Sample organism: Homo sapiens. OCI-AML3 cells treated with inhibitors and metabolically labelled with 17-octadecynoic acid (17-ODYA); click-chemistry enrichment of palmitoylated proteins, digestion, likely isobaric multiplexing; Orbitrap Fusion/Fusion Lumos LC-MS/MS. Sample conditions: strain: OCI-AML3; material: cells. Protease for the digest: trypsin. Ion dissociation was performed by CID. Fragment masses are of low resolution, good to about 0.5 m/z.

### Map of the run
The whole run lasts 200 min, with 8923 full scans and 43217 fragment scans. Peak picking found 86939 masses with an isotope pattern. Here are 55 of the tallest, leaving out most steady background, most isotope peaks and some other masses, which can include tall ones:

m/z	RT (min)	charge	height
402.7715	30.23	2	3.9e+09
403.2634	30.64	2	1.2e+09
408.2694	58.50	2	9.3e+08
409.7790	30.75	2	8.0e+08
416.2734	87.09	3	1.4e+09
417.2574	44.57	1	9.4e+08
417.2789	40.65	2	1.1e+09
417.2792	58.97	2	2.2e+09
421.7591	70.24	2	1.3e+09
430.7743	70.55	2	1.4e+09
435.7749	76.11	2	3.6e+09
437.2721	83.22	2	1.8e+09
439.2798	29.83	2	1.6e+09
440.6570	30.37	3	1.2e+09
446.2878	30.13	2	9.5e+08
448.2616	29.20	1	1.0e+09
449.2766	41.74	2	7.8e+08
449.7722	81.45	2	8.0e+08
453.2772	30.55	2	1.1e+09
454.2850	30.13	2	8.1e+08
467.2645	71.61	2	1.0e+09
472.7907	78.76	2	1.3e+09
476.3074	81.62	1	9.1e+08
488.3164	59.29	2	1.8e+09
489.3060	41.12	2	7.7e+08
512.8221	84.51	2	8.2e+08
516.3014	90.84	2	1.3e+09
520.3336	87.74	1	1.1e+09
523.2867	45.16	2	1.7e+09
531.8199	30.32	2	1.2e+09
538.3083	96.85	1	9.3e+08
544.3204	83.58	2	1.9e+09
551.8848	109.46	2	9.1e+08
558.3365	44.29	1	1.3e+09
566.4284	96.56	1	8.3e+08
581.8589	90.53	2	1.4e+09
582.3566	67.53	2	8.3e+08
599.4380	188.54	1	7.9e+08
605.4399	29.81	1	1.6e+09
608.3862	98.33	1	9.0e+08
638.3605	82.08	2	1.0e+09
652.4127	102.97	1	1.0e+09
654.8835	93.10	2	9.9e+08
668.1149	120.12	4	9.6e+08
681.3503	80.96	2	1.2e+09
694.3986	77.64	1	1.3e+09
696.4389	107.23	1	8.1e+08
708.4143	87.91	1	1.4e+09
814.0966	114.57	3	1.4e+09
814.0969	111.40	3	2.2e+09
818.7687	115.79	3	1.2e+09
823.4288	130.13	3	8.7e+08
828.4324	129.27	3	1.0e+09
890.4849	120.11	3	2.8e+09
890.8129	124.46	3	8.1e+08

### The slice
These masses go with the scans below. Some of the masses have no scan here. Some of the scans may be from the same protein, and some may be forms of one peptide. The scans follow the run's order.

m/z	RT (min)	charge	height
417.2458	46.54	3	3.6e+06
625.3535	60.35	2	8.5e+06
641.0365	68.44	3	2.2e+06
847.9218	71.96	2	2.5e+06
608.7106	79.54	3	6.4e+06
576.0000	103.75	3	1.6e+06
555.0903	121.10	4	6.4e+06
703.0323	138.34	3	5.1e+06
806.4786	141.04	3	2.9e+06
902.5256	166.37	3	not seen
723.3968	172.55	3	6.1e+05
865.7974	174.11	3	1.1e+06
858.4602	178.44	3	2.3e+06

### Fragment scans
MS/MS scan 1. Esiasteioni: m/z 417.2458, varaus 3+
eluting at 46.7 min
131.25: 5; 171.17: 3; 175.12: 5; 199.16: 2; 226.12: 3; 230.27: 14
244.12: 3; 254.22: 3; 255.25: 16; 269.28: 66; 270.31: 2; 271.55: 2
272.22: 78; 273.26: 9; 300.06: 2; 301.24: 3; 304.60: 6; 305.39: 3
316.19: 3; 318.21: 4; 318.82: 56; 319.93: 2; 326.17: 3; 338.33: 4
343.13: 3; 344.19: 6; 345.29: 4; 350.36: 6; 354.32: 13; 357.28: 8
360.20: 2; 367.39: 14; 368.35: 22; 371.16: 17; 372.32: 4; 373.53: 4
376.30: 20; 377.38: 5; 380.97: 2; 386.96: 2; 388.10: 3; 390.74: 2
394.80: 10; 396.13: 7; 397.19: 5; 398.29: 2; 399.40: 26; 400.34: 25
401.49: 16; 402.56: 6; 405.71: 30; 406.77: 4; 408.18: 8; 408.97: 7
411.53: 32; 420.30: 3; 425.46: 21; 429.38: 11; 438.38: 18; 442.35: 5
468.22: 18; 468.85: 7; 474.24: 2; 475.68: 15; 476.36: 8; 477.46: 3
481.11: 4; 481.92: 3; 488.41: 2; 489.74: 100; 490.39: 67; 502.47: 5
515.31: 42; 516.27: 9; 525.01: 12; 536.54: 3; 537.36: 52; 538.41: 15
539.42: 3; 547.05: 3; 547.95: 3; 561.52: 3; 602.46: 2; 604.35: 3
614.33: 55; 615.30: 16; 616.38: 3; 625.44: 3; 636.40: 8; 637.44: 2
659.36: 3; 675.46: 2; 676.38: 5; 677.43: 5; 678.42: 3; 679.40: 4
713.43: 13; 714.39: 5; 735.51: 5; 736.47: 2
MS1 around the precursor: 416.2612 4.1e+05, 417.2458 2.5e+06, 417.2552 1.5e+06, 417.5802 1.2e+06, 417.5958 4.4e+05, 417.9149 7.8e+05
Ions assigned: [(175.12, "y1 +R"), (272.22, "y2 +P"), (515.31, "y4 +NE"), (614.33, "y5 +V"), (713.43, "y6 +V"), (475.68, "y8²⁺ +VH"), (301.24, "b1 +[+229.1629]-A"), (537.36, "b3 +VH"), (269.28, "b3²⁺"), (636.40, "b4 +V"), (318.82, "b4²⁺"), (735.51, "b5 +V"), (368.35, "b5²⁺"), (425.46, "b6²⁺ +N"), (489.74, "b7²⁺ +E"), (255.25, "y2-NH3"), (411.53, "precursor-H2O³⁺"), (516.27, "y4 13C"), (615.30, "y5 13C"), (637.44, "b4 13C"), (714.39, "y6 13C"), (736.47, "b5 13C")]
Suggested sequence: [+229.1629]-AVHVVNEPR
Posterior probability: 99%

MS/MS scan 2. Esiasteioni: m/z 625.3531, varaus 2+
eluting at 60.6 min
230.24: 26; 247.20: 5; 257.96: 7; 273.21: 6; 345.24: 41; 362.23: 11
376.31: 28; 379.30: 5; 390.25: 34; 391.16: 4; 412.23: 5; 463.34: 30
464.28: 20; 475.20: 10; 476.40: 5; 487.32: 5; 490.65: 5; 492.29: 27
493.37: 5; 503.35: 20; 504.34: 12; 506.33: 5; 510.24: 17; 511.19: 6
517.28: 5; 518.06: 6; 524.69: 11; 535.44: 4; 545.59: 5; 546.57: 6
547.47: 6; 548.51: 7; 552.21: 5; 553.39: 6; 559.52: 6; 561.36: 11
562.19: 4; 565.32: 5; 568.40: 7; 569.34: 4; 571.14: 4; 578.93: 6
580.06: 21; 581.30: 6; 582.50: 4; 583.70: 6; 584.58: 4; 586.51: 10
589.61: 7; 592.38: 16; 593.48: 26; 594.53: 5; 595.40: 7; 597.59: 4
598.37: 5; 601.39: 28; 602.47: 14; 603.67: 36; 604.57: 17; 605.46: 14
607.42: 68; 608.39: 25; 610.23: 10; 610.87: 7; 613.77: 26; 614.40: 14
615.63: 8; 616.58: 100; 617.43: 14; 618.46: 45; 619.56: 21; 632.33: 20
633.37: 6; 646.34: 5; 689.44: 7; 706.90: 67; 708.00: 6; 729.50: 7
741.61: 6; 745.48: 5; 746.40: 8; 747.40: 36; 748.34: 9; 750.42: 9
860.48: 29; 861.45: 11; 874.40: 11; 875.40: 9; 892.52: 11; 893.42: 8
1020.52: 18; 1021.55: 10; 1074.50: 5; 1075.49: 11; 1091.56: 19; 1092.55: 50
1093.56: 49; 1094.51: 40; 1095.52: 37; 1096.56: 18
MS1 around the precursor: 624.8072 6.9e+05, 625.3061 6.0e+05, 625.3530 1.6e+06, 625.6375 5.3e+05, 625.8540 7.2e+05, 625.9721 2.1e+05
Ions assigned: [(376.31, "y1 +K[+229.1629]"), (504.34, "y2 +Q"), (561.36, "y3 +G"), (618.46, "y4 +G"), (747.40, "y5 +E"), (860.48, "y6 +I"), (390.25, "b1 +[+229.1629]-C[+57.0215]"), (503.35, "b2 +I"), (632.33, "b3 +E"), (689.44, "b4 +G"), (746.40, "b5 +G"), (874.40, "b6 +Q"), (487.32, "y2-NH3"), (601.39, "y4-NH3"), (729.50, "y5-H2O"), (614.40, "b3-H2O"), (362.23, "a1"), (616.58, "precursor-H2O²⁺"), (391.16, "b1 13C"), (562.19, "y3 13C"), (602.47, "y4-NH3 13C"), (619.56, "y4 13C"), (633.37, "b3 13C"), (748.34, "y5 13C"), (861.45, "y6 13C")]
Suggested sequence: [+229.1629]-C[+57.0215]IEGGQK[+229.1629]
Posterior probability: 99%

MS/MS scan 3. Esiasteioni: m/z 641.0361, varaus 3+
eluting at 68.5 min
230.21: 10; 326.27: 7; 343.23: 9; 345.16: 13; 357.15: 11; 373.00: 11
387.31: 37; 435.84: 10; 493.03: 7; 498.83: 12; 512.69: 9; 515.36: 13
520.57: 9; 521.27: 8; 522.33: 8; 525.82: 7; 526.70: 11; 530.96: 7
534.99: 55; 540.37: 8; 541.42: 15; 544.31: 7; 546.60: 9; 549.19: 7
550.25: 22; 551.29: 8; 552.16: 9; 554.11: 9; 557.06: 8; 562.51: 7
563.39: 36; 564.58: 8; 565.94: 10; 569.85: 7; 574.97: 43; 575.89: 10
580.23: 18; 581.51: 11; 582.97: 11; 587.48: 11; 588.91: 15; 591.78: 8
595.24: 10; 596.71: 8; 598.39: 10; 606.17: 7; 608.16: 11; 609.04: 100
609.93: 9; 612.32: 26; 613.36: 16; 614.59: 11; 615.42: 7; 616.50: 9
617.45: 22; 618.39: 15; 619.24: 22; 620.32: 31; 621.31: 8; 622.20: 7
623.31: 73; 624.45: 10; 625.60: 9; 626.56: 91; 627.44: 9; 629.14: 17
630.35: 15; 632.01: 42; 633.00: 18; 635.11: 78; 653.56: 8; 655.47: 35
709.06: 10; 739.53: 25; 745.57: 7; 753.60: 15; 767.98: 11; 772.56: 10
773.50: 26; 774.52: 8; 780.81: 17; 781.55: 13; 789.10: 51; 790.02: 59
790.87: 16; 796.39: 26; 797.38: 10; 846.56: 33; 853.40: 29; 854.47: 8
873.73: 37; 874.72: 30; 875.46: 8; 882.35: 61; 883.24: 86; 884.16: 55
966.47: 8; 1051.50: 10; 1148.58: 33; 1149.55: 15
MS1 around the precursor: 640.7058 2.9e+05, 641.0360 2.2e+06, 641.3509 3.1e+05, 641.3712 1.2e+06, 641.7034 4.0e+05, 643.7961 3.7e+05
Ions assigned: [(343.23, "y3 +PAR"), (515.36, "y5 +AT"), (612.32, "y6 +P"), (796.39, "y8 +PS"), (853.40, "y9 +G"), (1051.50, "y11 +PT"), (1148.58, "y12 +P"), (574.97, "y12²⁺"), (753.60, "y13²⁺ +K[+229.1629]"), (789.10, "y14²⁺ +A"), (345.16, "b1 +[+229.1629]-D"), (773.50, "b3 +AK[+229.1629]"), (387.31, "b3²⁺"), (435.84, "b4²⁺ +P"), (534.99, "b6²⁺ +PT"), (563.39, "b7²⁺ +G"), (655.47, "b9²⁺ +PS"), (739.53, "b11²⁺ +PA"), (790.02, "b12²⁺ +T"), (873.73, "b14²⁺ +PA"), (745.57, "a3"), (635.11, "precursor-H2O³⁺"), (774.52, "b3 13C"), (797.38, "y8 13C"), (854.47, "y9 13C"), (1149.55, "y12 13C")]
Suggested sequence: [+229.1629]-DAK[+229.1629]PPTGPSPATPAR
Posterior probability: 99%

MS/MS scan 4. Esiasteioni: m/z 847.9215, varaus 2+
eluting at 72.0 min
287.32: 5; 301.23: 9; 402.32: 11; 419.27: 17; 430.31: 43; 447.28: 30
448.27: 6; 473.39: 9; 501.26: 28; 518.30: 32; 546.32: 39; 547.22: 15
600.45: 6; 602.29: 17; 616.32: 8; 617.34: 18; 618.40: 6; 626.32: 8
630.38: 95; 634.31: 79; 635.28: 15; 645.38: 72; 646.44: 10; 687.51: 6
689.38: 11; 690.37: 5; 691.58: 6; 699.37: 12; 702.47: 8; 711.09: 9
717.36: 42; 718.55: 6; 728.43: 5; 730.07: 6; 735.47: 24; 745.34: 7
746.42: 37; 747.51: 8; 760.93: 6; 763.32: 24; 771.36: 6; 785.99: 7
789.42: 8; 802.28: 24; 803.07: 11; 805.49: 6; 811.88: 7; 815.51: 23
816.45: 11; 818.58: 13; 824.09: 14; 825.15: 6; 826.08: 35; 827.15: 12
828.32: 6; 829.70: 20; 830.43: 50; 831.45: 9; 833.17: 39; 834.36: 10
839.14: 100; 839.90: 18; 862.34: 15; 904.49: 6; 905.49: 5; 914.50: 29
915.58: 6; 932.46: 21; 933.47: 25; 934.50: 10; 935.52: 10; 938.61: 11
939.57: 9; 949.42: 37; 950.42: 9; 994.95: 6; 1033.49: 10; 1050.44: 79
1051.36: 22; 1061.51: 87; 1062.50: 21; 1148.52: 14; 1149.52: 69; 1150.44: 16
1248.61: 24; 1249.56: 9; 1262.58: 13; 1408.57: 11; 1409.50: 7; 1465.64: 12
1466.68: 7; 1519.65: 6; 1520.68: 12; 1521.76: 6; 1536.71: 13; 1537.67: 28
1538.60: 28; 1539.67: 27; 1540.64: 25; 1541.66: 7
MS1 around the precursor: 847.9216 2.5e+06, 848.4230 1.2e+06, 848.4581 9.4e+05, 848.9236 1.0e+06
Ions assigned: [(547.22, "y5"), (634.31, "y6 +S"), (763.32, "y7 +E"), (862.34, "y8 +V"), (949.42, "y9 +S"), (1050.44, "y10 +T"), (1149.52, "y11 +V"), (1248.61, "y12 +V"), (1408.57, "y13 +C[+57.0215]"), (287.32, "b1 +[+229.1629]-G"), (447.28, "b2 +C[+57.0215]"), (546.32, "b3 +V"), (645.38, "b4 +V"), (746.42, "b5 +T"), (1061.51, "b8 +SVE"), (1148.52, "b9 +S"), (1262.58, "b10 +N"), (1520.68, "b13 +SNG"), (616.32, "y6-H2O"), (745.34, "y7-H2O"), (1033.49, "y10-NH3"), (728.43, "b5-H2O"), (815.51, "b6-H2O"), (914.50, "b7-H2O"), (419.27, "a2"), (518.30, "a3"), (617.34, "a4"), (805.49, "a6"), (904.49, "a7"), (932.46, "b7 or y9-NH3"), (839.14, "precursor-H2O²⁺"), (448.27, "b2 13C"), (635.28, "y6 13C"), (646.44, "b4 13C"), (747.51, "b5 13C"), (816.45, "b6-H2O 13C"), (915.58, "b7-H2O 13C"), (950.42, "y9 13C"), (1051.36, "y10 13C"), (1062.50, "b8 13C"), (1150.44, "y11 13C"), (1249.56, "y12 13C"), (1409.50, "y13 13C"), (1521.76, "b13 13C")]
Suggested sequence: [+229.1629]-GC[+57.0215]VVTSVESNSNGR
Posterior probability: 99%

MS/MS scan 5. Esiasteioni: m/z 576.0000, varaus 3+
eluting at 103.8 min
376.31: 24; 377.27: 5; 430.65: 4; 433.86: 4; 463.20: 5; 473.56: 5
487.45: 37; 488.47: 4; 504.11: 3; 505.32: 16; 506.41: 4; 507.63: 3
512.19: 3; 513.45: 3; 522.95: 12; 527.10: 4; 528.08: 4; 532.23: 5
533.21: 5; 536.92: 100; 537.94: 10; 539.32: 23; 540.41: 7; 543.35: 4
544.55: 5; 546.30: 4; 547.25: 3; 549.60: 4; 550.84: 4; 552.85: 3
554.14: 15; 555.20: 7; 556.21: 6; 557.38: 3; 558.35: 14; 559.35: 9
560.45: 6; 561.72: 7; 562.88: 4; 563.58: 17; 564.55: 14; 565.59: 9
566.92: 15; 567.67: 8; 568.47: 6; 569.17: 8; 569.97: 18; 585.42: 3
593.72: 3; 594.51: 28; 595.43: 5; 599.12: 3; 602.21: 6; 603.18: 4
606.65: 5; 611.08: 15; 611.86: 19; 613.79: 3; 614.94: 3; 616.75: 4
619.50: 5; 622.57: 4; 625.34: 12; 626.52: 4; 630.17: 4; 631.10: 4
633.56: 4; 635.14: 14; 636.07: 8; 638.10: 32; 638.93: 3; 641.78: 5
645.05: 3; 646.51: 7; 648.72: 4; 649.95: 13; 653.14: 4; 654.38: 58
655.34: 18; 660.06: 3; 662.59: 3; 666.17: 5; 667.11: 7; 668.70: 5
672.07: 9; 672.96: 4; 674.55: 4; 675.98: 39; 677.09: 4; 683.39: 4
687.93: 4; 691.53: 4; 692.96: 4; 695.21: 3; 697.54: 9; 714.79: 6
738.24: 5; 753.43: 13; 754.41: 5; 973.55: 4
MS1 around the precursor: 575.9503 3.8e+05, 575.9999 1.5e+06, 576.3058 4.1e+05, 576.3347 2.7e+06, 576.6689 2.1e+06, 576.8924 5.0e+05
Ions assigned: [(376.31, "y1 +K[+229.1629]"), (539.32, "y2 +Y"), (654.38, "y3 +D"), (753.43, "y4 +V"), (505.32, "b2 +FK[+229.1629]"), (973.55, "b6"), (487.45, "b6²⁺"), (536.92, "b7²⁺ +V"), (594.51, "b8²⁺ +D"), (675.98, "b9²⁺ +Y"), (569.97, "precursor-H2O³⁺"), (506.41, "b2 13C"), (540.41, "y2 13C"), (655.34, "y3 13C"), (754.41, "y4 13C")]
Suggested sequence: FK[+229.1629]PEELVDYK[+229.1629]
Posterior probability: 99%

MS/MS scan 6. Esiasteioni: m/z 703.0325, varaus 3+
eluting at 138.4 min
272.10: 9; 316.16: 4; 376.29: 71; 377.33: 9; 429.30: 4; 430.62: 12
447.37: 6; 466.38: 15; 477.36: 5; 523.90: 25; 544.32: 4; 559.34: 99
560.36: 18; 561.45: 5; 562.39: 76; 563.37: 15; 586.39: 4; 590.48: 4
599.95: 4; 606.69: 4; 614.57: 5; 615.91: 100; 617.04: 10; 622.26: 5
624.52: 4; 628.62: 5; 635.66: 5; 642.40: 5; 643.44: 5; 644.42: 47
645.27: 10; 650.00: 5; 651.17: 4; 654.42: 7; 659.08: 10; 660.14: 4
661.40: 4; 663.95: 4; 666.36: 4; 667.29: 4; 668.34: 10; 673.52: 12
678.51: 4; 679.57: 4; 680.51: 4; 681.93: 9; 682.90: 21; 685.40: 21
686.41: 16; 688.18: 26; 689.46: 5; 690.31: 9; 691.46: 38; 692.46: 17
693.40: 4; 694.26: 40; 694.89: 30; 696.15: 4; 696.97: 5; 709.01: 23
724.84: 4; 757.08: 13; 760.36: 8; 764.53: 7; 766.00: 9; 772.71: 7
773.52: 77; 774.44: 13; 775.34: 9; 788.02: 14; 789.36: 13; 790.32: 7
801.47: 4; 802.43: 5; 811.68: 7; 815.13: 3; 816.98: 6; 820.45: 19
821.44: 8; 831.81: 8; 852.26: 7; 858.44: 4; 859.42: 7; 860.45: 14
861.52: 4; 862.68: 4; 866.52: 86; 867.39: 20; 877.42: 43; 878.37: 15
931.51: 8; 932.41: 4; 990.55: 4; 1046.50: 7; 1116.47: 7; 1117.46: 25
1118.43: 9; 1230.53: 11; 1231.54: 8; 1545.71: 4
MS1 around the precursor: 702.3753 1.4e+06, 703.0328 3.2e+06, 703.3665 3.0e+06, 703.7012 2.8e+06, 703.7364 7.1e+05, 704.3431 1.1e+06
Ions assigned: [(376.29, "y1 +K[+229.1629]"), (562.39, "y3 +AD"), (990.55, "y7"), (1046.50, "b11"), (523.90, "b11²⁺"), (1117.46, "b12 +A"), (559.34, "b12²⁺"), (680.51, "b14²⁺ +EL"), (866.52, "b18²⁺"), (773.52, "y14²⁺ or b16²⁺"), (377.33, "y1 13C"), (563.37, "y3 13C"), (1118.43, "b12 13C")]
Suggested sequence: [+42.0106]-AMESTATAAVAAELVSADK[+229.1629]
Posterior probability: 90%

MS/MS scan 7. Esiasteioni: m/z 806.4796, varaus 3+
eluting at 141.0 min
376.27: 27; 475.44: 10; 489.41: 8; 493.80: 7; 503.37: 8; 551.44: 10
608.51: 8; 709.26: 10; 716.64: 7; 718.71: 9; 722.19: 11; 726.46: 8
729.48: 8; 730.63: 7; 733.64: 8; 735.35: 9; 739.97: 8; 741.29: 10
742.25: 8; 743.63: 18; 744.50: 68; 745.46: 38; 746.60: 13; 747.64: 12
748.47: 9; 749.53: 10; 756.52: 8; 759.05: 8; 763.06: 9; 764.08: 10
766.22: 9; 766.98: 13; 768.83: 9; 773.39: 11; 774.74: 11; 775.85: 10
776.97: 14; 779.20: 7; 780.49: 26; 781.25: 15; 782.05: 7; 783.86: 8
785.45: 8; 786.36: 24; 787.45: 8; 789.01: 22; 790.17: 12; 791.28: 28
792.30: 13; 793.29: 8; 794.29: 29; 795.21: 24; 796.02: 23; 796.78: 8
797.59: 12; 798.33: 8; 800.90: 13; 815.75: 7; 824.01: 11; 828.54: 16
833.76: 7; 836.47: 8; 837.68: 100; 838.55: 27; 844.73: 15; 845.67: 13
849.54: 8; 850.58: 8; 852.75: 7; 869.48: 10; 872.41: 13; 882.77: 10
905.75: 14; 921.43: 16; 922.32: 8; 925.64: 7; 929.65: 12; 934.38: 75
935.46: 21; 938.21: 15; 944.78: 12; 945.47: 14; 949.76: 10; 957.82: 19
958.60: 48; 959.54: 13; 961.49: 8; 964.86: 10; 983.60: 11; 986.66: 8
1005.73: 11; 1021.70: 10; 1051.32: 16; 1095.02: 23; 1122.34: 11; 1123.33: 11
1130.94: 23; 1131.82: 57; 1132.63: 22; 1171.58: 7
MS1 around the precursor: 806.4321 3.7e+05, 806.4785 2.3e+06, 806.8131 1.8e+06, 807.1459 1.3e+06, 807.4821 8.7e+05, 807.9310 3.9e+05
Ions assigned: [(376.27, "y1 +K[+229.1629]"), (489.41, "y2 +L"), (744.50, "y5 +PSA"), (722.19, "y9²⁺"), (1051.32, "y14²⁺"), (503.37, "b2 +[+229.1629]-SW"), (729.48, "b4 +PE"), (837.68, "b10²⁺"), (929.65, "b12²⁺ +PS"), (1021.70, "b14²⁺ +AL"), (745.46, "y5 13C")]
Suggested sequence: [+229.1629]-SWPEVFNNLK[+229.1629]PSALK[+229.1629]
Posterior probability: 99%

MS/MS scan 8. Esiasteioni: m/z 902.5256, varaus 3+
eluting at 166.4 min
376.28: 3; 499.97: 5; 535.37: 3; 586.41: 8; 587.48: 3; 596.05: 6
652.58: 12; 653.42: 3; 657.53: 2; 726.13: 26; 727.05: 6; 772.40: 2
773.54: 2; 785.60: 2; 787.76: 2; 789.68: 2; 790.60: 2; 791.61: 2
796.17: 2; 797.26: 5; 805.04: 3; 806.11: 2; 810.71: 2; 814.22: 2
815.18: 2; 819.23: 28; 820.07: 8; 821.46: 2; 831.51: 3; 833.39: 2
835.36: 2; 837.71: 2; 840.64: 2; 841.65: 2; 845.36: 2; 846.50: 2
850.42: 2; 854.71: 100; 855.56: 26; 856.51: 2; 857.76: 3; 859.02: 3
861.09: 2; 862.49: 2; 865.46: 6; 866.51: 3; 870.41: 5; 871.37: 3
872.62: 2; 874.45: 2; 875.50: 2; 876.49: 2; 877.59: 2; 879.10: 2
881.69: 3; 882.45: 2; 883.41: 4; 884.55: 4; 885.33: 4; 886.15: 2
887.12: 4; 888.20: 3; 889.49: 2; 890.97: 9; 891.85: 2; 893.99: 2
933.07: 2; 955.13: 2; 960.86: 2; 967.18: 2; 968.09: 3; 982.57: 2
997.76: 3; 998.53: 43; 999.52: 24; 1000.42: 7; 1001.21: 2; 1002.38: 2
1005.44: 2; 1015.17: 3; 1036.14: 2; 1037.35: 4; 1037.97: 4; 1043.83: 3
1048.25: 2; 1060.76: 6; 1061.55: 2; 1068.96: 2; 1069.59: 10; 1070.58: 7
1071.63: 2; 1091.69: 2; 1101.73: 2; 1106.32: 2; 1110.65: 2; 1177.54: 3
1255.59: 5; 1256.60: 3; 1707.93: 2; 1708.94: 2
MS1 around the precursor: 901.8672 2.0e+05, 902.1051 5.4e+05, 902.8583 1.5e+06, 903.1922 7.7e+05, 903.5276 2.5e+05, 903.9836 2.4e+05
Ions assigned: [(376.28, "y1 +K[+229.1629]"), (586.41, "y3 +PL"), (772.40, "y5 +S[+27.9949]A"), (998.53, "y7 +PE"), (499.97, "y7²⁺"), (1069.59, "y8 +A"), (535.37, "y8²⁺"), (1255.59, "y9 +W"), (881.69, "y13²⁺"), (831.51, "b3 +[+229.1629]-K[+229.1629]ED"), (652.58, "b7²⁺"), (726.13, "b8²⁺ +F"), (819.23, "b9²⁺ +W"), (1707.93, "b10 +A"), (854.71, "b10²⁺"), (883.41, "y6-H2O"), (884.55, "y6-NH3"), (999.52, "y7 13C"), (1070.58, "y8 13C"), (1256.60, "y9 13C"), (1708.94, "b10 13C")]
Suggested sequence: [+229.1629]-K[+229.1629]EDLVFIFWAPES[+27.9949]APLK[+229.1629]
Posterior probability: 90%

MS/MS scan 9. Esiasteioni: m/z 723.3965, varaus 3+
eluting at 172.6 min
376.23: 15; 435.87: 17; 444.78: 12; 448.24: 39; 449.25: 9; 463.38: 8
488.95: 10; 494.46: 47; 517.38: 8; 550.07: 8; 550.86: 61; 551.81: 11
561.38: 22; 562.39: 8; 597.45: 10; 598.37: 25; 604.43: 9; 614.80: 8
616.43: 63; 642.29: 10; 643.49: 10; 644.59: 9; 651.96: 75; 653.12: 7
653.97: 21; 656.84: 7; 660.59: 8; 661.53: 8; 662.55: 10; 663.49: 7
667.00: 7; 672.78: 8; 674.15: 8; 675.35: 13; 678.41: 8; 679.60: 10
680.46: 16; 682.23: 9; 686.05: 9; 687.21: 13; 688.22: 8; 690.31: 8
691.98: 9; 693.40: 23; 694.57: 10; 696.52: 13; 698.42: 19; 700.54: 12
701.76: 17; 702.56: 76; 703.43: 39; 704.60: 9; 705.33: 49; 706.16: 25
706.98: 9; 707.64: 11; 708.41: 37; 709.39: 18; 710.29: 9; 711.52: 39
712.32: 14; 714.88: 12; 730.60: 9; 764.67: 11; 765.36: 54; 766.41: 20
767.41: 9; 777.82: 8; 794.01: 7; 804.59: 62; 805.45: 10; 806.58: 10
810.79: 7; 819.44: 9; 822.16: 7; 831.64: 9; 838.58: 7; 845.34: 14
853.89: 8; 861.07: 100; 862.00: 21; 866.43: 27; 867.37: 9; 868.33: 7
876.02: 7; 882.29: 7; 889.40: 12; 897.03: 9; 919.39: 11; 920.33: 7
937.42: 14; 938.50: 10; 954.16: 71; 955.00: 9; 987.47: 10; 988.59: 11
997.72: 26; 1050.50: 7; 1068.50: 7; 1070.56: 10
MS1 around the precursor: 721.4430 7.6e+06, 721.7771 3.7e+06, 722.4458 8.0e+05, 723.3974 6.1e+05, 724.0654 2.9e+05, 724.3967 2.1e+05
Ions assigned: [(448.24, "y3 +WSR"), (561.38, "y4 +I"), (708.41, "y5 +F"), (765.36, "y6 +G"), (866.43, "y7 +T"), (937.42, "y8 +A"), (1068.50, "y9 +M"), (819.44, "y15²⁺"), (494.46, "b8²⁺"), (550.86, "b9²⁺ +L"), (616.43, "b10²⁺ +M"), (651.96, "b11²⁺ +A"), (702.56, "b12²⁺ +T"), (804.59, "b14²⁺ +GF"), (861.07, "b15²⁺ +I"), (954.16, "b16²⁺ +W"), (997.72, "b17²⁺ +S"), (1050.50, "y9-H2O"), (449.25, "y3 13C"), (562.39, "y4 13C"), (709.39, "y5 13C"), (766.41, "y6 13C"), (867.37, "y7 13C"), (938.50, "y8 13C")]
Suggested sequence: [+229.1629]-LSTAQSAVLMATGFIWSR
Posterior probability: 99%

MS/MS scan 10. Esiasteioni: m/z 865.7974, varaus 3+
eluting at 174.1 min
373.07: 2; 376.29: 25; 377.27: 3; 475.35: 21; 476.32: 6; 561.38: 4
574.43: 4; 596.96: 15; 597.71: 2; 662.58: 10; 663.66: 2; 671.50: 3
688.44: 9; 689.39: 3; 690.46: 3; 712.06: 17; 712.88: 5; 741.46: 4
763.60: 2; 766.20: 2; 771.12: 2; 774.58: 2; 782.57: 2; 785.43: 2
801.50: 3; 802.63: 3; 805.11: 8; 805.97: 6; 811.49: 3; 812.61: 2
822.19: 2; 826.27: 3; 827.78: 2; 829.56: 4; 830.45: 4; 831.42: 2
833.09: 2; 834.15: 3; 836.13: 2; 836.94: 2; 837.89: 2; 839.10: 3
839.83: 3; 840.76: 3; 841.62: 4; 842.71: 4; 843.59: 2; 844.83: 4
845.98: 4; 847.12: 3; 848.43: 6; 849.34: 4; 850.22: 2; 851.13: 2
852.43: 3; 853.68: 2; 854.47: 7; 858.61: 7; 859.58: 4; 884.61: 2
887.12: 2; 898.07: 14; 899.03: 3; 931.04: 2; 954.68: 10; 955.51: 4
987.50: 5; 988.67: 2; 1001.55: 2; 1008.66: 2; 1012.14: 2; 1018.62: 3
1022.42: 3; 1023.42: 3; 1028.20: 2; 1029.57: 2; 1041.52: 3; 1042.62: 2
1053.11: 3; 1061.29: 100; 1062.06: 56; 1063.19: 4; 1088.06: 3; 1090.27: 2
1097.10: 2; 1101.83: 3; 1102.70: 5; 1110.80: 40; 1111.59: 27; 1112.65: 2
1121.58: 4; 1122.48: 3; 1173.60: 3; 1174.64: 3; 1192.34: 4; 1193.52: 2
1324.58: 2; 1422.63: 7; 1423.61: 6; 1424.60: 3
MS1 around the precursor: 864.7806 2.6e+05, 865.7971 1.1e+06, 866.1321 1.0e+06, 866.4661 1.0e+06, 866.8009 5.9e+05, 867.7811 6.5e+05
Ions assigned: [(376.29, "y1 +K[+229.1629]"), (475.35, "y2 +V"), (574.43, "y3 +V"), (688.44, "y4 +N"), (801.50, "y5 +L"), (858.61, "y6 +G"), (987.50, "y7 +E"), (1173.60, "y8 +W"), (826.27, "b5"), (1022.42, "b7 +PV"), (1121.58, "b8 +V"), (596.96, "b9²⁺ +A"), (662.58, "b10²⁺ +M"), (1422.63, "b11 +V"), (712.06, "b11²⁺"), (805.11, "b12²⁺ +W"), (898.07, "b14²⁺ +EG"), (954.68, "b15²⁺ +L"), (1061.29, "b17²⁺ +NV"), (1110.80, "b18²⁺ +V"), (377.27, "y1 13C"), (476.32, "y2 13C"), (689.39, "y4 13C"), (859.58, "y6 13C"), (988.67, "y7 13C"), (1122.48, "b8 13C"), (1423.61, "b11 13C")]
Suggested sequence: [+229.1629]-YM[+15.9949]NS[+27.9949]GPVVAMVWEGLNVVK[+229.1629]
Posterior probability: 35%
Lower-ranked matches: none of these (65%)

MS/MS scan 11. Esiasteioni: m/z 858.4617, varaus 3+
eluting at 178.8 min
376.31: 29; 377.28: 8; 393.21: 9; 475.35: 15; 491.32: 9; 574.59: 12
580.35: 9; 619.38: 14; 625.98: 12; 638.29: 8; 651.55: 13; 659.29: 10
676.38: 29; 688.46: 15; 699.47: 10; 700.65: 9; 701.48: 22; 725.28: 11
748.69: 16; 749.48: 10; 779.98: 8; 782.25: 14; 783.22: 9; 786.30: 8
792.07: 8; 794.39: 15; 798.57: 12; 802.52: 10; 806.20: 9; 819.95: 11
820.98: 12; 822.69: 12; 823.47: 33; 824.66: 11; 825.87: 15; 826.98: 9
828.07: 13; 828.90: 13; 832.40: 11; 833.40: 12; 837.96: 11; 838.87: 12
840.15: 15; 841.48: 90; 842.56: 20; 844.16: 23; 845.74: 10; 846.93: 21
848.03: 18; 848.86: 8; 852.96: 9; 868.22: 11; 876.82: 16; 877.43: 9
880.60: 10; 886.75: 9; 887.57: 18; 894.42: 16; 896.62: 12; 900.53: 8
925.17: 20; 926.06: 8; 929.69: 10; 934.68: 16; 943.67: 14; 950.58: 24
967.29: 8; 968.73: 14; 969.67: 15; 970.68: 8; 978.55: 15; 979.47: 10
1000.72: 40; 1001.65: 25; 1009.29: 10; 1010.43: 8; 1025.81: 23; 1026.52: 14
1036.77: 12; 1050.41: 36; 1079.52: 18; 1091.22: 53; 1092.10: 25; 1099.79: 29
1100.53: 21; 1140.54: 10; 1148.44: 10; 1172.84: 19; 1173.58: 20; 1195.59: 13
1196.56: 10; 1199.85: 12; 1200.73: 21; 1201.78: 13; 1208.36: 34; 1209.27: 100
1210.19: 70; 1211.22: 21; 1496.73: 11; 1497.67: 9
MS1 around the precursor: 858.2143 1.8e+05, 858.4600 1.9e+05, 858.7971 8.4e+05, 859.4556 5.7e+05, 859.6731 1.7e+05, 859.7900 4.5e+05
Ions assigned: none
Suggested sequence: unassigned

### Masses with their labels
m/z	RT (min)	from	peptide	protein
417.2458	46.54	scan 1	[+229.1629]-AVHVVNEPR	TTPAL
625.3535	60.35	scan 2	[+229.1629]-C[+57.0215]IEGGQK[+229.1629]	PLEK
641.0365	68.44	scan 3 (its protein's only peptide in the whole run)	[+229.1629]-DAK[+229.1629]PPTGPSPATPAR	P2RY2 (rests on one peptide)
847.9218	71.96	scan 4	[+229.1629]-GC[+57.0215]VVTSVESNSNGR	PLEK
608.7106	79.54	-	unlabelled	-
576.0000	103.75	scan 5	FK[+229.1629]PEELVDYK[+229.1629]	NME2 (or a close relative)
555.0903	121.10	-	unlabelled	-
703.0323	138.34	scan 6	[+42.0106]-AMESTATAAVAAELVSADK[+229.1629]	NASP
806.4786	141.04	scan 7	[+229.1629]-SWPEVFNNLK[+229.1629]PSALK[+229.1629]	TTPAL
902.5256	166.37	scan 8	[+229.1629]-K[+229.1629]EDLVFIFWAPES[+27.9949]APLK[+229.1629]	CFL1 (or a close relative)
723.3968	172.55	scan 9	[+229.1629]-LSTAQSAVLMATGFIWSR	MPC2
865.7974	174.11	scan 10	[+229.1629]-YM[+15.9949]NS[+27.9949]GPVVAMVWEGLNVVK[+229.1629] (only a guess)	NME2 (or a close relative), if the peptide is right
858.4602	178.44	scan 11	unlabelled	-

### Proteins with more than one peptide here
- Scans 1 and 7: 2 peptides of Alpha-tocopherol transfer protein-like (TTPAL, Q9BTX7). These scans cover residues 108-122 and 222-230 of its 342 residues.
- Scans 2 and 4: 2 peptides of Pleckstrin (PLEK, P08567). These scans cover residues 102-108 and 294-307 of its 350 residues.